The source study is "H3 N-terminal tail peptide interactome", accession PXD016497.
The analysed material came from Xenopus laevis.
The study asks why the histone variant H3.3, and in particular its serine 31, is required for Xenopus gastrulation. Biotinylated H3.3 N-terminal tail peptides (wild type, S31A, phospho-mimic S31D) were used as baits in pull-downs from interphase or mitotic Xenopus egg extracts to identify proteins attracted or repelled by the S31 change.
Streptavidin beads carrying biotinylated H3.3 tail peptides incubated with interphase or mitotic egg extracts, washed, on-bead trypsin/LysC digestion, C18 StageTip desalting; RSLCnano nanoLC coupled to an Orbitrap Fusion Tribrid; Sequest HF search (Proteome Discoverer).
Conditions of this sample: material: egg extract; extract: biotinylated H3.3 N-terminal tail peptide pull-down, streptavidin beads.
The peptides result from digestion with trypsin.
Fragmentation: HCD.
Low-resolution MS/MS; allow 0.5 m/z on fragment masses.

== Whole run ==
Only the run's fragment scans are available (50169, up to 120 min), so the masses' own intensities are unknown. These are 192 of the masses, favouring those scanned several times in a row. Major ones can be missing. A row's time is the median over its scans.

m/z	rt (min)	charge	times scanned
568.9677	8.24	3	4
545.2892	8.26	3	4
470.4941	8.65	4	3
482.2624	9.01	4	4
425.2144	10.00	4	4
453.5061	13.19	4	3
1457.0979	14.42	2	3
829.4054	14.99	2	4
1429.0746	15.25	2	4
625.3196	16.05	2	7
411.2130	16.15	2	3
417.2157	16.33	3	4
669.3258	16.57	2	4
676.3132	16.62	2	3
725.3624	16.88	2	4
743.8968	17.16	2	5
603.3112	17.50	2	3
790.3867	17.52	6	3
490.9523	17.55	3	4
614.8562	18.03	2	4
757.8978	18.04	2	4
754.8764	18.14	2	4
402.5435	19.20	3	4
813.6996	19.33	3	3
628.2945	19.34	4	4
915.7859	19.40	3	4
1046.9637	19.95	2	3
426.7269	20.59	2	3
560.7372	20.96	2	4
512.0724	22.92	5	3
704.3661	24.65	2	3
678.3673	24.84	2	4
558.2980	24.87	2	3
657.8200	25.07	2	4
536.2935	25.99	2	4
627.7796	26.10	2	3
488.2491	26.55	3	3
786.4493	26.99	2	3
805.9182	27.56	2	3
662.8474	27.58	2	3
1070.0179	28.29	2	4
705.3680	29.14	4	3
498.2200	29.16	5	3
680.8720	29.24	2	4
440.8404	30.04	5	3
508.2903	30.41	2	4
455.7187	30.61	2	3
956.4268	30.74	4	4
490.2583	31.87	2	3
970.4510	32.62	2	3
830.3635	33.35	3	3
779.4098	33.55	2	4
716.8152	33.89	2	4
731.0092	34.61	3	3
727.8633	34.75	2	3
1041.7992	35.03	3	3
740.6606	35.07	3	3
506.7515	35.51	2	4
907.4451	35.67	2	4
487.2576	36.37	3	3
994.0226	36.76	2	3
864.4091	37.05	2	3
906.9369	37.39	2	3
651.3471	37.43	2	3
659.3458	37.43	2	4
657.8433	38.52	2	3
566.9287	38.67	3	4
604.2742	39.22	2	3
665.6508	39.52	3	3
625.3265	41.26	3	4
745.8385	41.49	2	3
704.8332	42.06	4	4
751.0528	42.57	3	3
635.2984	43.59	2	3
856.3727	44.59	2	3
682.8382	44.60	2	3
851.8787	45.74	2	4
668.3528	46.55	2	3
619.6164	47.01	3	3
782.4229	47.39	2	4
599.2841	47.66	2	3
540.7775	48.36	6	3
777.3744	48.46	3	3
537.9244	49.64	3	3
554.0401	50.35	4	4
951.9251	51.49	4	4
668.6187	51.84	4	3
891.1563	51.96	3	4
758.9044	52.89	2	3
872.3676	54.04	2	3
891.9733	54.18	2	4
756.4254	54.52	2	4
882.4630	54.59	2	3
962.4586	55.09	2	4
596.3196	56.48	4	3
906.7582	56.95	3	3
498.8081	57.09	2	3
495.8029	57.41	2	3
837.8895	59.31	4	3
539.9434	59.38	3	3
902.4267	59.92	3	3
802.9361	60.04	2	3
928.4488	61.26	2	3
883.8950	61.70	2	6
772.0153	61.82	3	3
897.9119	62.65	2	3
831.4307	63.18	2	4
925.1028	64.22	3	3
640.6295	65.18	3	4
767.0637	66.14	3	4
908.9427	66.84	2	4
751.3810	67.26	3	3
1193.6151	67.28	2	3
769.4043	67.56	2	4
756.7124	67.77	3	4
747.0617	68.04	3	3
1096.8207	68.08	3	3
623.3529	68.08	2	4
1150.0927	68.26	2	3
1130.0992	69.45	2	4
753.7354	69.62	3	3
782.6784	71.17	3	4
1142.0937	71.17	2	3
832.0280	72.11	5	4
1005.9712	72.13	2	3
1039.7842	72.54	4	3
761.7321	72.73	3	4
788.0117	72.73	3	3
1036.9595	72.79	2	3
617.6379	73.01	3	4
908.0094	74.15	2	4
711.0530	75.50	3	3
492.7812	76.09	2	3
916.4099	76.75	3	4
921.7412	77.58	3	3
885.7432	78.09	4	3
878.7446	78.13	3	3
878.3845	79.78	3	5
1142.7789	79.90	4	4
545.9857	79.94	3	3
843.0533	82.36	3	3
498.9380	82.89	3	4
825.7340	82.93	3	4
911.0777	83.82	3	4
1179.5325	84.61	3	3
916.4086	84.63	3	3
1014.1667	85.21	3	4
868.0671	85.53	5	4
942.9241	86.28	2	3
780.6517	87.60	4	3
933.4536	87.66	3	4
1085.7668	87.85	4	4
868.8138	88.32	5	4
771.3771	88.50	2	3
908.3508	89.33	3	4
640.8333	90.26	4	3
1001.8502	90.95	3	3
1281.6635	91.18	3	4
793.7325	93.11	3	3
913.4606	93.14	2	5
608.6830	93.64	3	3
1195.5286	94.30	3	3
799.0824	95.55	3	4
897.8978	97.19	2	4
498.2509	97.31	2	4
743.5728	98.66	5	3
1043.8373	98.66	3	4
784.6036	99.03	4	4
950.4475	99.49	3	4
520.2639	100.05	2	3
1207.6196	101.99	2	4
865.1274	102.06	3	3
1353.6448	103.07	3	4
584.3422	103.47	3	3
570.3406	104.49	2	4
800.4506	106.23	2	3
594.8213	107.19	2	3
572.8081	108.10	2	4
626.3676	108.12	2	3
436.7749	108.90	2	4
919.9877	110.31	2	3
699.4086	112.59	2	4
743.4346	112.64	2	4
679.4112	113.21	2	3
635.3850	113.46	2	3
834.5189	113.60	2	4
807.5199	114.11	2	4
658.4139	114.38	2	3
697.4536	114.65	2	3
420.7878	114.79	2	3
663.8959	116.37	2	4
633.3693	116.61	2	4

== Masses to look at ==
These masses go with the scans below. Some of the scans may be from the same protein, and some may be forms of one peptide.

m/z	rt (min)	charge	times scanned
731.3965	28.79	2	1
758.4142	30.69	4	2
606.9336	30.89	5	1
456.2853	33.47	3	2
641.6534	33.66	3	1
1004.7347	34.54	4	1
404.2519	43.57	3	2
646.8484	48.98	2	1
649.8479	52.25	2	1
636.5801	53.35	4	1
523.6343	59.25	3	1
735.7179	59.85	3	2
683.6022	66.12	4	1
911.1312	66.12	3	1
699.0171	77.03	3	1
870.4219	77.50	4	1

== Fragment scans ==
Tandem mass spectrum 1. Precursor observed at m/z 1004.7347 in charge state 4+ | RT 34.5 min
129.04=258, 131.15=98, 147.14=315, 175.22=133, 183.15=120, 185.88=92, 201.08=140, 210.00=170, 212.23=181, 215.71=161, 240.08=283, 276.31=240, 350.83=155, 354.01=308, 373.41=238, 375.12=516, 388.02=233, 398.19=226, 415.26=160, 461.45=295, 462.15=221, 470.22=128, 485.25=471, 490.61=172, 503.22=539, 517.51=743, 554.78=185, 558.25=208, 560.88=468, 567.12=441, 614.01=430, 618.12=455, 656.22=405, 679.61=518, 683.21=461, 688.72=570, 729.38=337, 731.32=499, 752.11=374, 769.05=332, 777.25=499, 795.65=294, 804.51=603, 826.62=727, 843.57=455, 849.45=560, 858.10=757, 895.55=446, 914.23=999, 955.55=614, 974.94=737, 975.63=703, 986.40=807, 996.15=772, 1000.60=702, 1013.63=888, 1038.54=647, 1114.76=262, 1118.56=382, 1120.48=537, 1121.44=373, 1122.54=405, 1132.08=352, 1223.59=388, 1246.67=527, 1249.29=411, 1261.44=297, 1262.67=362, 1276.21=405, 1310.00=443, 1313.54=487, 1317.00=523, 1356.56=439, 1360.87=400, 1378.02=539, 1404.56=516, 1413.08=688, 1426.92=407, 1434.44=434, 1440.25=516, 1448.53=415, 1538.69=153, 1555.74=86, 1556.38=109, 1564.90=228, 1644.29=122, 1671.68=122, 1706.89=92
Assigned peaks:
ion	m/z
y1 +K	147.14
y3 +LK	388.02
y4 +D	503.22
y5 +D	618.12
y6 +I	731.32
y10	1120.48
y26(2+)	1378.02
y29(2+) +QVE	1555.74
b3 +ESR	373.41
b6 +EQF	777.25
b10	1261.44
b17(2+)	1038.54
b25(2+)	1413.08
b26(2+) +A	1448.53
y1-H2O	129.04
b8(2+) or y9(2+)	517.51
y10 M+1	1121.44
Best candidate: ESREQFQQVELDSNQTRPSTTTSSSASSTNIDDLKK picked at isotope +1
Probability correct: 90%

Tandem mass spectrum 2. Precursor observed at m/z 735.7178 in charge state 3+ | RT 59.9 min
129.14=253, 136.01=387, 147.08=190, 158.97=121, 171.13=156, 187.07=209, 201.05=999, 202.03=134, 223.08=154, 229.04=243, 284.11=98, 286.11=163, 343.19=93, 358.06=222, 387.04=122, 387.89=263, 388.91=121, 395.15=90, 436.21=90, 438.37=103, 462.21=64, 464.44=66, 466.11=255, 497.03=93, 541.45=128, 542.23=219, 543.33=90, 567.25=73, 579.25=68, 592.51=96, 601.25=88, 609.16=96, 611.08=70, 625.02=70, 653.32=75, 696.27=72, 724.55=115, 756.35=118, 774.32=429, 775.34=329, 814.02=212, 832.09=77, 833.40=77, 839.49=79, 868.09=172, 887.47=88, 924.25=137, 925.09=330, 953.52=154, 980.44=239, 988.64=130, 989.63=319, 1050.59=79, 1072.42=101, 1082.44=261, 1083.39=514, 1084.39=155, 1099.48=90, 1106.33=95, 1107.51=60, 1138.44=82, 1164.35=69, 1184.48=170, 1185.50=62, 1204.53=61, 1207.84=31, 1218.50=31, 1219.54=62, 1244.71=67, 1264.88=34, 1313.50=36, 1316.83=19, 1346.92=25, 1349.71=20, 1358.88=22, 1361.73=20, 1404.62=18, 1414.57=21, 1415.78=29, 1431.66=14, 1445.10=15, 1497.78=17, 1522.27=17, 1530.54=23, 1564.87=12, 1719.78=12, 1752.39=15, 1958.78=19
Assigned peaks:
ion	m/z
y1 +K	147.08
y4 +TTI	462.21
y7 +PTN	774.32
y7(2+)	387.89
y8(2+) +T	438.37
y11 +GSS	1106.33
y16(2+)	868.09
b2 +DL	229.04
b3 +E	358.06
b9	1099.48
b13	1431.66
y1-H2O	129.14
y3-H2O	343.19
b9-NH3	1082.44
b10-H2O	1138.44
b12-NH3	1313.50
b13-NH3	1414.57
a2	201.05
y18-NH3(2+) or y18-H2O(2+)	980.44
y11 M+1	1107.51
Best candidate: DLEIERPVFGSSTPTNTTIK
Probability correct: 99%

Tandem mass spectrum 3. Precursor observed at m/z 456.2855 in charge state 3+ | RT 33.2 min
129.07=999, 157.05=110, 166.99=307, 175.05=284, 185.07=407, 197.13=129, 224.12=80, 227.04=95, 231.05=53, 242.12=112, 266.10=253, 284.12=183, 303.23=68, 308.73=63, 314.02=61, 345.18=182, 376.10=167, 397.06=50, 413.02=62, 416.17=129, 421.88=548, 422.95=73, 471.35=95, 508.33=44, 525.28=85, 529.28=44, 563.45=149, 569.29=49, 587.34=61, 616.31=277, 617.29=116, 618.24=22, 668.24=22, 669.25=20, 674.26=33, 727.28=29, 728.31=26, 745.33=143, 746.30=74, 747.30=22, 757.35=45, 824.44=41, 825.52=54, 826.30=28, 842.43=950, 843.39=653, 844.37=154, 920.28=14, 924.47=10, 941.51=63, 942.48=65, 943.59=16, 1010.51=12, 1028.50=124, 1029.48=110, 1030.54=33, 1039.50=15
Assigned peaks:
ion	m/z
y1 +R	175.05
y2 +K	303.23
y3 +L	416.17
y4 +L	529.28
y5 +S	616.31
y6 +E	745.33
y7 +P	842.43
y7(2+)	421.88
y8 +V	941.51
y8(2+)	471.35
y9 +S	1028.50
y10(2+) +P	563.45
b2 +KL	242.12
b5 +PSV	525.28
y1-H2O	157.05
y7-H2O	824.44
b2-H2O	224.12
b5-NH3	508.33
b7(2+) or y10(3+)	376.10
y5 M+1	617.29
y6 M+1	746.30
y7 M+1	843.39
Best candidate: KLPSVPESLLKR
Probability correct: 99%

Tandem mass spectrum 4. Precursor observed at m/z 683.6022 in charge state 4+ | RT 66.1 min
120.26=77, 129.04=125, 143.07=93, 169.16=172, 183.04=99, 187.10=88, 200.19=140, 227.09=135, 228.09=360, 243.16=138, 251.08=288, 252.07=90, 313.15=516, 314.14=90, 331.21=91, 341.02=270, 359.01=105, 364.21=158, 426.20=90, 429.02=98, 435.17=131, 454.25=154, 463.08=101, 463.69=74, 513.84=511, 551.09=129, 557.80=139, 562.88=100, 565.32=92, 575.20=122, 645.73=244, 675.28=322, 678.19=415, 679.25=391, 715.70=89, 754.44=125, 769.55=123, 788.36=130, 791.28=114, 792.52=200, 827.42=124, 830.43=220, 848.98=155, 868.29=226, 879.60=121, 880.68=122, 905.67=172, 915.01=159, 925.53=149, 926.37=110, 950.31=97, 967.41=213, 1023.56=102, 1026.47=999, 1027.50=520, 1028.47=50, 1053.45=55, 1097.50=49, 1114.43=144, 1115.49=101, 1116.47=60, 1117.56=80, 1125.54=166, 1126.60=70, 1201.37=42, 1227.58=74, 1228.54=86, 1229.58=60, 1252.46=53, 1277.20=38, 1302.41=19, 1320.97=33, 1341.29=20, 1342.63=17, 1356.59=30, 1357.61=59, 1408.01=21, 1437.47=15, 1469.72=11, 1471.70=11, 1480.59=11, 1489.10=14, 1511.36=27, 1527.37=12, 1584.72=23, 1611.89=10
Assigned peaks:
ion	m/z
y6	754.44
y7 +N	868.29
y8 +V	967.41
y9(2+) +F	557.80
y10 +L	1227.58
y11 +E	1356.59
y12 +L	1469.72
y13(2+) +N	792.52
b2 +LH	251.08
b3 +I	364.21
b4 +A	435.17
b6 +QD	678.19
b7 +I	791.28
b10(2+) +NQD	575.20
y1-H2O	129.04
y8-NH3	950.31
y9-NH3	1097.50
b12-H2O	1357.61
y9 or b19(2+)	1114.43
Best candidate: LHIAQDINQDNLELFVNSYNSRK
Probability correct: 99%

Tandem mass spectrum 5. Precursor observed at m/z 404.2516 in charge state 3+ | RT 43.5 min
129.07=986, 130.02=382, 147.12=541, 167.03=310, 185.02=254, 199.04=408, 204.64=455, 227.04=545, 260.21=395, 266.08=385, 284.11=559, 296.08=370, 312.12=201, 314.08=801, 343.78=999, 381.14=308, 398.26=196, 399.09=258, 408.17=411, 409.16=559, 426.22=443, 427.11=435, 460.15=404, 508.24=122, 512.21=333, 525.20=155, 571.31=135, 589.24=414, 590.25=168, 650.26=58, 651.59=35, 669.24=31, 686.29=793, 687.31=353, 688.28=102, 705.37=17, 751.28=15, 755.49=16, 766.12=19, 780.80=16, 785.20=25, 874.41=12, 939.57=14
Against scan 3, the neutral mass is about 156.10 Da lighter. Recurring here: scan 3's b5. Shifted by that mass: that scan's y2 to 147.12 (y1 here), y3 to 260.21 (y2 here), y5 to 460.15 (y4 here), y6 to 589.24 (y5 here), y7 to 686.29 (y6 here).
Assigned peaks:
ion	m/z
y1 +K	147.12
y2 +L	260.21
y4 +SL	460.15
y5 +E	589.24
y6 +P	686.29
y6(2+)	343.78
y7 +V	785.20
b4	426.22
b5 +V	525.20
b6(2+) +P	312.12
b7 +E	751.28
y1-H2O	129.07
y5-H2O	571.31
y6-NH3	669.24
b4-H2O	408.17
b5-NH3	508.24
y5 M+1	590.25
y6 M+1	687.31
Best candidate: KLPSVPESLLK
Probability correct: 99%

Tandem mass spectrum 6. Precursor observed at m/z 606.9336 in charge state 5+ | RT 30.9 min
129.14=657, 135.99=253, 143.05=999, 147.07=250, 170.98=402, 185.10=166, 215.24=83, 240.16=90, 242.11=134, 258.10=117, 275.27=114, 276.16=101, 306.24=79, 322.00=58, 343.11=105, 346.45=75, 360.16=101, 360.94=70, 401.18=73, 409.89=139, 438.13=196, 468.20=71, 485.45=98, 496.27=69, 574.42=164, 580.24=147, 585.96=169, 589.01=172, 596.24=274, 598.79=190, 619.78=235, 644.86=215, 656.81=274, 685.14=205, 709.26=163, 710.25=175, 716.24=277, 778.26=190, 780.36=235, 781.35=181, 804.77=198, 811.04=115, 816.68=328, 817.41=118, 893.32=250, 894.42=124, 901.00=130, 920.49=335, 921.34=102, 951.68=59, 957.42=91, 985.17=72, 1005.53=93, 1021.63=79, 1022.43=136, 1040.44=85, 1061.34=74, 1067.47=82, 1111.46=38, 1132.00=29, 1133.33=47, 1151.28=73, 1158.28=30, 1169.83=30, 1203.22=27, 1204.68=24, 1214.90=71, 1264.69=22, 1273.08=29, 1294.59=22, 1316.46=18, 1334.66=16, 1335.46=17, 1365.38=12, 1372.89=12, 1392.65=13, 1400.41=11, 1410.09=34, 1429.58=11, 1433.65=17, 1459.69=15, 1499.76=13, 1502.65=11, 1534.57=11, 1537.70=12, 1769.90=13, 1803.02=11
Assigned peaks:
ion	m/z
y1 +K	147.07
y2 +Q	275.27
y3 +Y	438.13
y5 +SA	596.24
y6 +I	709.26
y7 +A	780.36
y8 +I	893.32
y9 +Q	1021.63
y10(2+) +H	580.24
y17(2+)	1022.43
y21(3+)	816.68
b2 +AV	170.98
b3 +A	242.11
b4 +T	343.11
b14(3+)	496.27
b18(2+)	1005.53
y2-NH3	258.10
a2	143.05
immonium Y	135.99
y8 M+1	894.42
Best candidate: AVATIKPAHVLQEKEEQHQIAISAYQK
Probability correct: 99%

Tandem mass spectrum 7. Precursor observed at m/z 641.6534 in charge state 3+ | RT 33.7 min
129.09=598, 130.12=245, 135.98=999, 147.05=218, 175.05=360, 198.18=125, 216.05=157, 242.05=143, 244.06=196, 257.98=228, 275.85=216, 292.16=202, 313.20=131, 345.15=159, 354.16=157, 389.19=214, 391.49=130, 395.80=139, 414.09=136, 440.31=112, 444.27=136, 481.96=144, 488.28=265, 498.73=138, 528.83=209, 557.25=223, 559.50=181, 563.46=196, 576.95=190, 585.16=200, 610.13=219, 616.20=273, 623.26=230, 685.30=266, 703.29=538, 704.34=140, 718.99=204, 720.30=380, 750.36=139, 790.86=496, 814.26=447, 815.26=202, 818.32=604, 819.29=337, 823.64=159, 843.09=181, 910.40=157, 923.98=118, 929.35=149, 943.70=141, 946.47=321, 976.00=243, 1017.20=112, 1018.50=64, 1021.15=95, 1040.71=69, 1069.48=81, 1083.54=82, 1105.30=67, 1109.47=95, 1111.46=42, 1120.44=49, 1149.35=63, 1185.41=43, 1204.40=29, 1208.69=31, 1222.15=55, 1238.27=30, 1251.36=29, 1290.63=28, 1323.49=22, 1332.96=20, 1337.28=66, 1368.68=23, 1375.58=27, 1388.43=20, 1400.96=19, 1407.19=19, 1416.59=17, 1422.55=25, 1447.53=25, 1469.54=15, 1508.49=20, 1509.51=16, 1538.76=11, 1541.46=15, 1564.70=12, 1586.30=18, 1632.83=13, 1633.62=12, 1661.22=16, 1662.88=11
Assigned peaks:
ion	m/z
y1 +R	175.05
y3 +LT	389.19
y4 +V	488.28
y6 +GA	616.20
y7 +S	703.29
y8 +D	818.32
y9 +Q	946.47
y10 +Y	1109.47
b2 +KD	244.06
b4 +AE	444.27
b5 +I	557.25
b6 +Q	685.30
b7 +E	814.26
a2	216.05
immonium Y	135.98
y7 M+1	704.34
b7 M+1	815.26
y8 M+1	819.29
Best candidate: KDAEIQEYQDSGAVLTR
Probability correct: 99%

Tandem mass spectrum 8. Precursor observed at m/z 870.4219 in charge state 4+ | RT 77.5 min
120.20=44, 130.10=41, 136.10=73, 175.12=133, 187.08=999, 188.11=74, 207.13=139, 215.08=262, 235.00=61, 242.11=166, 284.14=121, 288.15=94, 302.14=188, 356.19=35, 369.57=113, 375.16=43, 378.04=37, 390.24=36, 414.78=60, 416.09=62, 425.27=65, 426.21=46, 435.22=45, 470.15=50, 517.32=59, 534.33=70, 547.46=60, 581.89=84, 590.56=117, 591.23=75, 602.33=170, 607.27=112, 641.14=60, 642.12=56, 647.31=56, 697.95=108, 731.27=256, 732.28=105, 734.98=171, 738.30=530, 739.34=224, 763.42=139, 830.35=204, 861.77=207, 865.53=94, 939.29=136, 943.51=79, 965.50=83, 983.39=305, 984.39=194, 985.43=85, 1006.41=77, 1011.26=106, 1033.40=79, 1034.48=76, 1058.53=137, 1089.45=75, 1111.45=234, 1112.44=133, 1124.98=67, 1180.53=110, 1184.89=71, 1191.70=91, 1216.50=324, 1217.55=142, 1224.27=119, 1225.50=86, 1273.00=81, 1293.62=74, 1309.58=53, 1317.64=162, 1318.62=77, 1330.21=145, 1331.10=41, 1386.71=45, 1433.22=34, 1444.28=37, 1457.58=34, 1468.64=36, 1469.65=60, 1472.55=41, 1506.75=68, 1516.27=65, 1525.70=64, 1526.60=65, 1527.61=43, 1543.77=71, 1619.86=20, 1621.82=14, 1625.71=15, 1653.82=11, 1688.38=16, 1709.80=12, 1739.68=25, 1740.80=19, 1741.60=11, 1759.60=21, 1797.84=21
Assigned peaks:
ion	m/z
y1 +R	175.12
y2 +I	288.15
y3 +H	425.27
y5 +SE	641.14
y6 +P	738.30
y6(2+)	369.57
y7(2+) +M	435.22
y8 +N	983.39
y9 +Q	1111.45
y12 +PFL	1468.64
y12(2+)	734.98
y13 +G	1525.70
y13(2+)	763.42
y15(2+) +PV	861.77
y22(2+)	1273.00
b2 +TL	215.08
b3 +S	302.14
b19(2+)	1006.41
y8-H2O	965.50
y27-H2O(2+)	1506.75
b3-H2O	284.14
b16-H2O	1739.68
a2	187.08
immonium Y	136.10
y6 M+1	739.34
y8 M+1	984.39
y9 M+1	1112.44
y13 M+1	1526.60
Best candidate: TLSFGSDLNYSTREDAPVGPFLQNMPSEHIR
Probability correct: 99%

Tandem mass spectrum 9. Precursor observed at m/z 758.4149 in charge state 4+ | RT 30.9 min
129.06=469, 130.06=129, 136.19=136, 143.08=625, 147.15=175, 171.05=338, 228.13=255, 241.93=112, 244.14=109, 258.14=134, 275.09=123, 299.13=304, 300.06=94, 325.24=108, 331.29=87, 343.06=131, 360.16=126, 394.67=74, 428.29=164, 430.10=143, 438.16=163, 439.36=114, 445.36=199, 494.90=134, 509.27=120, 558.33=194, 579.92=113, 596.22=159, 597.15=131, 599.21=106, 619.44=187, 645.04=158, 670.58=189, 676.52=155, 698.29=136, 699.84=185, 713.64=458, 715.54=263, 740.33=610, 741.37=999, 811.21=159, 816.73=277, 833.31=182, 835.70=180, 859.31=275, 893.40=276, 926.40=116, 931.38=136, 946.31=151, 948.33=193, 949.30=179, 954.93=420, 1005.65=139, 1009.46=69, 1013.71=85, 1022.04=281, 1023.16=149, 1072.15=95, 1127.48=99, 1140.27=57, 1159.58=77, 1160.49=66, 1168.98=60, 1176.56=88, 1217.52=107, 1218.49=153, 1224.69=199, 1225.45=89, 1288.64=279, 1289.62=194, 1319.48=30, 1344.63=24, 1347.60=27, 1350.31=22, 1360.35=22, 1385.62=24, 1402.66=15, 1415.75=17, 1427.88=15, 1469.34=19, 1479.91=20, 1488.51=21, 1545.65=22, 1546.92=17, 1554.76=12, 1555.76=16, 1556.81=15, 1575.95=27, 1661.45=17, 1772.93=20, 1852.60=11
The same neutral mass as scan 6, in a different charge state and at about the same time. The peaks in common include scan 6's y1, y2, y3, y5, y8, y10(2+), y17(2+) and y21(3+).
Assigned peaks:
ion	m/z
y1 +K	147.15
y2 +Q	275.09
y3 +Y	438.16
y4 +A	509.27
y5 +S	596.22
y5(2+)	299.13
y8 +IAI	893.40
y10(2+) +HQ	579.92
y12 +EQ	1415.75
y14(3+) +KE	558.33
y17(2+) +LQE	1022.04
y19(2+) +HV	1140.27
y21(3+) +PA	816.73
y23(2+) +IK	1344.63
b2 +AV	171.05
b3 +A	241.93
b4 +T	343.06
b9(2+)	445.36
b10(2+) +V	494.90
b18(2+)	1005.65
b19(3+) +Q	713.64
b22(2+) +IAI	1218.49
y1-H2O	129.06
y2-NH3	258.14
b4-H2O	325.24
a2	143.08
a5	428.29
y22(3+) or b24-H2O(3+)	859.31
immonium Y	136.19
Best candidate: AVATIKPAHVLQEKEEQHQIAISAYQK
Probability correct: 99%

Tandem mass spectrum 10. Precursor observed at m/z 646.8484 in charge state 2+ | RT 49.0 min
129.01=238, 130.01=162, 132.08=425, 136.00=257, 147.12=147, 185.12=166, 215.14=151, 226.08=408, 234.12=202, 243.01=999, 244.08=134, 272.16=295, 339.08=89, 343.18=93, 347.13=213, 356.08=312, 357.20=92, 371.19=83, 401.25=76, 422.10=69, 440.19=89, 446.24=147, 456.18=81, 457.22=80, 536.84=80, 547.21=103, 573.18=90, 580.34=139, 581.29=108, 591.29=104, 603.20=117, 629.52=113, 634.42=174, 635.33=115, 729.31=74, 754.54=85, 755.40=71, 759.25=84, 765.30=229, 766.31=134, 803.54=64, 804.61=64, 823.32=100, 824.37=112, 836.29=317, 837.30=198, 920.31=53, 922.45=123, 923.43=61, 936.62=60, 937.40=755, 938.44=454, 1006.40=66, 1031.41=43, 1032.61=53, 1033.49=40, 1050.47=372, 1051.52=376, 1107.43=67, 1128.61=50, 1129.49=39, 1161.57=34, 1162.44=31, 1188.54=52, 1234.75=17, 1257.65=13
Assigned peaks:
ion	m/z
y1 +K	147.12
y2 +S	234.12
y3 +L	347.13
y4 +V	446.24
y5 +T	547.21
y6 +S	634.42
y7 +M	765.30
y8 +A	836.29
y9 +T	937.40
y10 +L	1050.47
b2 +NQ	243.01
b3 +L	356.08
y1-H2O	129.01
y9-NH3	920.31
y10-H2O	1032.61
y11-NH3	1161.57
b2-NH3	226.08
b3-NH3	339.08
b4-NH3	440.19
b7-NH3	729.31
b11-H2O	1128.61
a2	215.14
a10	1031.41
b3 M+1	357.20
y7 M+1	766.31
y8 M+1	837.30
y9 M+1	938.44
y11-NH3 M+1	1162.44
Best candidate: NQLTAMSTVLSK
Probability correct: 99%

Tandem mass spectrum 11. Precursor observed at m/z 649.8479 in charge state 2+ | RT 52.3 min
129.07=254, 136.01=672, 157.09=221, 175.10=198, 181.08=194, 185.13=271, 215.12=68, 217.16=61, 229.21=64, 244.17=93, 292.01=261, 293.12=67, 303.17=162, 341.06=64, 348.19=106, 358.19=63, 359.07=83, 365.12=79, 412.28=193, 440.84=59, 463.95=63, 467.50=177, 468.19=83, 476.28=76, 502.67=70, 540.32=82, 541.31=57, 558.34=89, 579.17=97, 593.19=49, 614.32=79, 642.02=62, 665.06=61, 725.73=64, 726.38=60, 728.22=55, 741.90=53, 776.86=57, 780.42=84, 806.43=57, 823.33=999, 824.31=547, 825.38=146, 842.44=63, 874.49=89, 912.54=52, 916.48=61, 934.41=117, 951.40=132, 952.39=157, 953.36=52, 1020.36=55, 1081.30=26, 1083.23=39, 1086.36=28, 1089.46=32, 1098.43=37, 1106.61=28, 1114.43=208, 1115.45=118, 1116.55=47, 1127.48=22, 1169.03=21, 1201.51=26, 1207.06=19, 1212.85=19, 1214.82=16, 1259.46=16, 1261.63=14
Assigned peaks:
ion	m/z
y1 +R	175.10
y2 +K	303.17
y4 +FE	579.17
y5 +F	726.38
y6 +P	823.33
y6(2+)	412.28
y7 +Q	951.40
y8 +Y	1114.43
y9(2+) +L	614.32
b2 +AL	185.13
b3 +Y	348.19
y6-NH3	806.43
y7-NH3	934.41
b9-H2O	1106.61
a2 or y1-H2O	157.09
immonium Y	136.01
y6 M+1	824.31
y8 M+1	1115.45
Best candidate: ALYQPFFEKR
Probability correct: 99%

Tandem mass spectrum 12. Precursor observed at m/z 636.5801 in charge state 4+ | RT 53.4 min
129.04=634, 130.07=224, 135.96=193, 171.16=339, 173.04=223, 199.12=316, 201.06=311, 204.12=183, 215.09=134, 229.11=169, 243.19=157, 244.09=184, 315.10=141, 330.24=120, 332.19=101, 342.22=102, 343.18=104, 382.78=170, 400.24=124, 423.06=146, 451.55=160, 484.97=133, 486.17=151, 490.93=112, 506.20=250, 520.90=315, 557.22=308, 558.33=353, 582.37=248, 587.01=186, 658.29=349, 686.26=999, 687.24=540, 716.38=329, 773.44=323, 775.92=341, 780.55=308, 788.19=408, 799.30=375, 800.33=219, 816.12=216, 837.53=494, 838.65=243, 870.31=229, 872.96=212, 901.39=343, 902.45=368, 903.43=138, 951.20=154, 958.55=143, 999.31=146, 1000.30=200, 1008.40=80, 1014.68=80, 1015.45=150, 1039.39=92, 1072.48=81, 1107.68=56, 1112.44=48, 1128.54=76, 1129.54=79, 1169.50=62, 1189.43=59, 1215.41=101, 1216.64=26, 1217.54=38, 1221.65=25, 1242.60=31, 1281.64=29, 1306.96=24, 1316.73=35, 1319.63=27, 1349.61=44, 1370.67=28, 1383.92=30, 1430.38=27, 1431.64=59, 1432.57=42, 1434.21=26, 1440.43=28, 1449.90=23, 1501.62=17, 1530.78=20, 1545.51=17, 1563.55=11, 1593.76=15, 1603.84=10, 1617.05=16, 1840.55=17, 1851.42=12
Assigned peaks:
ion	m/z
y2 +PK	244.09
y3(2+) +R	201.06
y4(2+) +G	229.11
y5 +T	558.33
y6(2+) +T	330.24
y7 +E	788.19
y8 +I	901.39
y9 +I	1014.68
y10 +N	1128.54
y12 +TS	1316.73
y13 +D	1431.64
y13(2+)	716.38
y15(2+) +EL	837.53
y16(2+) +A	872.96
y16(3+)	582.37
y21(2+)	1129.54
b4	486.17
b5 +A	557.22
b6 +E	686.26
b7 +L	799.30
b8 +A	870.31
b9 +E	999.31
b10 +L	1112.44
b20(2+)	1072.48
a1 or y1-H2O	129.04
y3 or b7(2+)	400.24
b6 M+1	687.24
b7 M+1	800.33
y13 M+1	1432.57
Best candidate: REEAAELAELDTSNIIETTGRPK
Probability correct: 99%

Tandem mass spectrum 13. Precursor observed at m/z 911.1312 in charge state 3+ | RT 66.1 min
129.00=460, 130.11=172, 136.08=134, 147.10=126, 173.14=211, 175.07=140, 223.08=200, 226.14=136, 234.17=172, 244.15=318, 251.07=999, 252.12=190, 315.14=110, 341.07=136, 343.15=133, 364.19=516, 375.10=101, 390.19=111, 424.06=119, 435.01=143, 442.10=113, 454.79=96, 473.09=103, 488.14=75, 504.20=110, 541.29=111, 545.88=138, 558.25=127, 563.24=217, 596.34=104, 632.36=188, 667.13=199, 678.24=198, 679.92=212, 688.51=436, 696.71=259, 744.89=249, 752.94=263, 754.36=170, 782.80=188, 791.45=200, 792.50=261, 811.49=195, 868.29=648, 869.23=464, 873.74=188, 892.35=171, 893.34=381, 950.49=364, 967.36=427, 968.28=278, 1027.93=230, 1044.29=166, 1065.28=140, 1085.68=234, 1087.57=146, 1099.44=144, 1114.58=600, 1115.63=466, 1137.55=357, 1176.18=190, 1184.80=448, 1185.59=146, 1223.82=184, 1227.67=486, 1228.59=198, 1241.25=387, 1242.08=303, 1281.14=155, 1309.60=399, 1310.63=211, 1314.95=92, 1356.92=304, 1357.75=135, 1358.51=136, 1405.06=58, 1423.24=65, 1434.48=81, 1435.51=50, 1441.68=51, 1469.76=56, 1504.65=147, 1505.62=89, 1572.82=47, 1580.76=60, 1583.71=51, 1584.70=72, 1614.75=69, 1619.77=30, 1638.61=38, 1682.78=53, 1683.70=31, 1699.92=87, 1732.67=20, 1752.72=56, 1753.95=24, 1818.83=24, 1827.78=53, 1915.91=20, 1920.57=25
Same neutral mass as scan 4, in a different charge state and at about the same time. Shared peaks include scan 4's b7, y6, y7, y8, y10, y11, y12 and y13(2+).
Assigned peaks:
ion	m/z
y1 +K	147.10
y3 +SR	390.19
y4 +N	504.20
y5 +Y	667.13
y6 +S	754.36
y7 +N	868.29
y8 +V	967.36
y10 +LF	1227.67
y11 +E	1356.92
y12 +L	1469.76
y13 +N	1583.71
y13(2+)	792.50
y17(2+)	1027.93
y20(2+) +AQD	1184.80
y21(2+) +I	1241.25
y22(2+) +H	1309.60
b2 +LH	251.07
b3 +I	364.19
b5 +AQ	563.24
b6 +D	678.24
b7 +I	791.45
b12(2+)	688.51
b13 +E	1504.65
b13(2+)	752.94
y1-H2O	129.00
a2	223.08
y7(2+) or b4	435.01
y22(3+) or b15-H2O(2+)	873.74
y9 or b19(2+)	1114.58
immonium Y	136.08
y7 M+1	869.23
y8 M+1	968.28
y10 M+1	1228.59
y11 M+1	1357.75
b13 M+1	1505.62
Best candidate: LHIAQDINQDNLELFVNSYNSRK
Probability correct: 99%

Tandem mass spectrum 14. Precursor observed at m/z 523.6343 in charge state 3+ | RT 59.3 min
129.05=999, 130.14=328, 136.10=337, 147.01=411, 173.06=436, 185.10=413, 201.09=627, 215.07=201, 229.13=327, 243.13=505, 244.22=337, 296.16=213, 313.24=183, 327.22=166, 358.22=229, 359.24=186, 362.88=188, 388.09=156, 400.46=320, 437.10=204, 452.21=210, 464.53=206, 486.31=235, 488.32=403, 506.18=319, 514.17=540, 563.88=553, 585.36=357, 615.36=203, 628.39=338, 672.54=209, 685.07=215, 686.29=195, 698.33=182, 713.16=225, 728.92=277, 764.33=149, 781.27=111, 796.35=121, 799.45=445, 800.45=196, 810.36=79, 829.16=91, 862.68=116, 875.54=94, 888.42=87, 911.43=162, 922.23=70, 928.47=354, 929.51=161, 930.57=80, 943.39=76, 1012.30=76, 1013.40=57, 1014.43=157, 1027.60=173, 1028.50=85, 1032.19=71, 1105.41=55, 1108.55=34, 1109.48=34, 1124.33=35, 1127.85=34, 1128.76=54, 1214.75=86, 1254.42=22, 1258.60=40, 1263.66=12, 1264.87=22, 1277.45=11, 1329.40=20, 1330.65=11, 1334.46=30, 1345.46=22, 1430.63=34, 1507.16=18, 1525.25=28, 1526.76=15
Assigned peaks:
ion	m/z
y1 +K	147.01
y3 +NP	358.22
y4 +K	486.31
y5 +V	585.36
y6 +L	698.33
y7 +T	799.45
y7(2+)	400.46
y8 +E	928.47
y9 +V	1027.60
y9(2+)	514.17
y10(2+) +V	563.88
y11(2+) +E	628.39
y12(2+) +L	685.07
b2 +EA	201.09
y1-H2O	129.05
b3-H2O	296.16
a2	173.06
y7 M+1	800.45
y8 M+1	929.51
y9 M+1	1028.50
Best candidate: EALEVVETLVKNPK
Probability correct: 99%

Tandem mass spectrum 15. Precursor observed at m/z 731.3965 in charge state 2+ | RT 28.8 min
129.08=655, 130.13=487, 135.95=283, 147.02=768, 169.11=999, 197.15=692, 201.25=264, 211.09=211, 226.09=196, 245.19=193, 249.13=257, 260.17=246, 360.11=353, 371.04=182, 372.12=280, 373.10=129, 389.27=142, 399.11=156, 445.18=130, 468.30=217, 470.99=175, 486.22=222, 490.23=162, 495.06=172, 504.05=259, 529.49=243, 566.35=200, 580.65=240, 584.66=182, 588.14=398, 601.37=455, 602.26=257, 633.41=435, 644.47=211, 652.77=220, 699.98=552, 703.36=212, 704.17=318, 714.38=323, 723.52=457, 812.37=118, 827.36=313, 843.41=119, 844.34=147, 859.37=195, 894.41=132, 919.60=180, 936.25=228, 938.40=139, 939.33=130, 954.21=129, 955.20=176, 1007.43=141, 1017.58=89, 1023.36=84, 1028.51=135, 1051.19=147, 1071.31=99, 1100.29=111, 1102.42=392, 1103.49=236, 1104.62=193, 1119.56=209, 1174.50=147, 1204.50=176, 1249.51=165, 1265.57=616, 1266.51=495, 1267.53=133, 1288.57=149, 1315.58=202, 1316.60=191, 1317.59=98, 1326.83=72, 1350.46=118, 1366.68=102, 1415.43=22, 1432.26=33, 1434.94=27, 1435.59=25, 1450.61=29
Assigned peaks:
ion	m/z
y1 +K	147.02
y2 +L	260.17
y4 +NA	445.18
y7 +RPE	827.36
y9 +FQ	1102.42
y10 +Y	1265.57
y10(2+)	633.41
b2 +PV	197.15
b3 +Y	360.11
b8	1017.58
b9(2+) +N	566.35
b11 +AL	1315.58
y1-H2O	129.08
y8-NH3	938.40
a2	169.11
a10	1174.50
immonium Y	135.95
y9 M+1	1103.49
y10 M+1	1266.51
b11 M+1	1316.60
Best candidate: PVYFQRPENALK
Probability correct: 99%

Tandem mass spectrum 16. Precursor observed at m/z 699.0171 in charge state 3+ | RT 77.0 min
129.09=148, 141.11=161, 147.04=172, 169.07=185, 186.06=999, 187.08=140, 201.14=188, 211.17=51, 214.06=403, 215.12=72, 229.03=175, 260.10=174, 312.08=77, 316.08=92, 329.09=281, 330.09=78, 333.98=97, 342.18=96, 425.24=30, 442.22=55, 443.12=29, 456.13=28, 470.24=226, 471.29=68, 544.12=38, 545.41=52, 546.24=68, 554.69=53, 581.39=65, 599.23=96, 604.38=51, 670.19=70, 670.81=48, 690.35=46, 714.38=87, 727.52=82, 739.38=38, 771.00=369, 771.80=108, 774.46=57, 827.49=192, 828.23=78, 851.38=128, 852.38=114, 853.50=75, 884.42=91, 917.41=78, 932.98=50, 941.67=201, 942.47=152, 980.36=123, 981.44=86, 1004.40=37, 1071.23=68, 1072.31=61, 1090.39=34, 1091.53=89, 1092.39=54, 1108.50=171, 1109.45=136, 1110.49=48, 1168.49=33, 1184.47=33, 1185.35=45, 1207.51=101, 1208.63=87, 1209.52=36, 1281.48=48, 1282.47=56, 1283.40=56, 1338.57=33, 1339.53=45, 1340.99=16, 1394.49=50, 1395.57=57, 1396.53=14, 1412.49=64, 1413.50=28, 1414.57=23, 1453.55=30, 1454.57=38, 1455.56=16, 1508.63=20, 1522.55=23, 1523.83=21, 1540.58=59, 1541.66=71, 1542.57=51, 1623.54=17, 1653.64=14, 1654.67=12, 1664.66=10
Assigned peaks:
ion	m/z
y1 +K	147.04
y2 +L	260.10
y4 +PI	470.24
y5 +E	599.23
y6 +D	714.38
y7 +H	851.38
y8 +E	980.36
y9 +Q	1108.50
y9(2+)	554.69
y10 +V	1207.51
y10(2+)	604.38
y11 +M	1338.57
y12 +D	1453.55
y12(2+)	727.52
y13 +S	1540.58
y13(2+)	771.00
y14 +L	1653.64
y14(2+)	827.49
y15(2+) +L	884.42
y16(2+) +D	941.67
b2 +NV	214.06
b3 +D	329.09
b4 +L	442.22
y1-H2O	129.09
y9-NH3	1091.53
b3-NH3	312.08
b7-H2O	739.38
a2	186.06
y4 M+1	471.29
y8 M+1	981.44
y9-NH3 M+1	1092.39
y9 M+1	1109.45
y10 M+1	1208.63
y13 M+1	1541.66
y14 M+1	1654.67
Best candidate: NVDLLSDMVQEHDEPILK
Probability correct: 99%

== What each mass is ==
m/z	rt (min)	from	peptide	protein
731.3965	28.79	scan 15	PVYFQRPENALK	eif3a
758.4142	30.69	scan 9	AVATIKPAHVLQEKEEQHQIAISAYQK	eif3a
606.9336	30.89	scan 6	AVATIKPAHVLQEKEEQHQIAISAYQK	eif3a
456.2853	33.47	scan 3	KLPSVPESLLKR	rpl7.S
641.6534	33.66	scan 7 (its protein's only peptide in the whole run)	KDAEIQEYQDSGAVLTR	nhej1.S (rests on one peptide)
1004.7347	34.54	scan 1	ESREQFQQVELDSNQTRPSTTTSSSASSTNIDDLKK picked at isotope +1	Cytoskeleton-associated protein 5-A-like isoform X1 (A0A8J1KHR5)
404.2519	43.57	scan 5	KLPSVPESLLK	rpl7.S
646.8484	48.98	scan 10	NQLTAMSTVLSK	eif3a
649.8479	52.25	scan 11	ALYQPFFEKR	nap1l1-b
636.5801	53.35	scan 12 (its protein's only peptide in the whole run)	REEAAELAELDTSNIIETTGRPK	hirip3.S (rests on one peptide)
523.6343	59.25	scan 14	EALEVVETLVKNPK	Cytoskeleton-associated protein 5-A-like isoform X1 (A0A8J1KHR5)
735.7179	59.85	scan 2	DLEIERPVFGSSTPTNTTIK	ndrg3
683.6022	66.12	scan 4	LHIAQDINQDNLELFVNSYNSRK	ndrg3
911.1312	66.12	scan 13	LHIAQDINQDNLELFVNSYNSRK	ndrg3
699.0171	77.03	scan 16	NVDLLSDMVQEHDEPILK	nap1l1-b
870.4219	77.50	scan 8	TLSFGSDLNYSTREDAPVGPFLQNMPSEHIR	eif3a

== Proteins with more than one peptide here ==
- Scans 1 and 14: 2 peptides of Cytoskeleton-associated protein 5-A-like isoform X1 (LOC108715250, A0A8J1KHR5). These scans cover residues 297-310 and 2024-2059 of its 2069 residues.
- Scans 2, 4 and 13: 2 peptides of Protein NDRG3 (ndrg3, Q6GQL1). These scans cover residues 211-253 of its 375 residues.
- Scans 3 and 5: 2 peptides of Large ribosomal subunit protein uL30 (rpl7.S, A0A974HEA8). These scans cover residues 8-19 of its 246 residues.
- Scans 6, 8, 9, 10 and 15: 4 peptides of Eukaryotic translation initiation factor 3 subunit A (eif3a, A2VD00). These scans cover residues 2-13 and 490-559 of its 1424 residues.
- Scans 11 and 16: 2 peptides of Nucleosome assembly protein 1-like 1-B (nap1l1-b, Q7ZY81). These scans cover residues 109-118 and 178-195 of its 393 residues.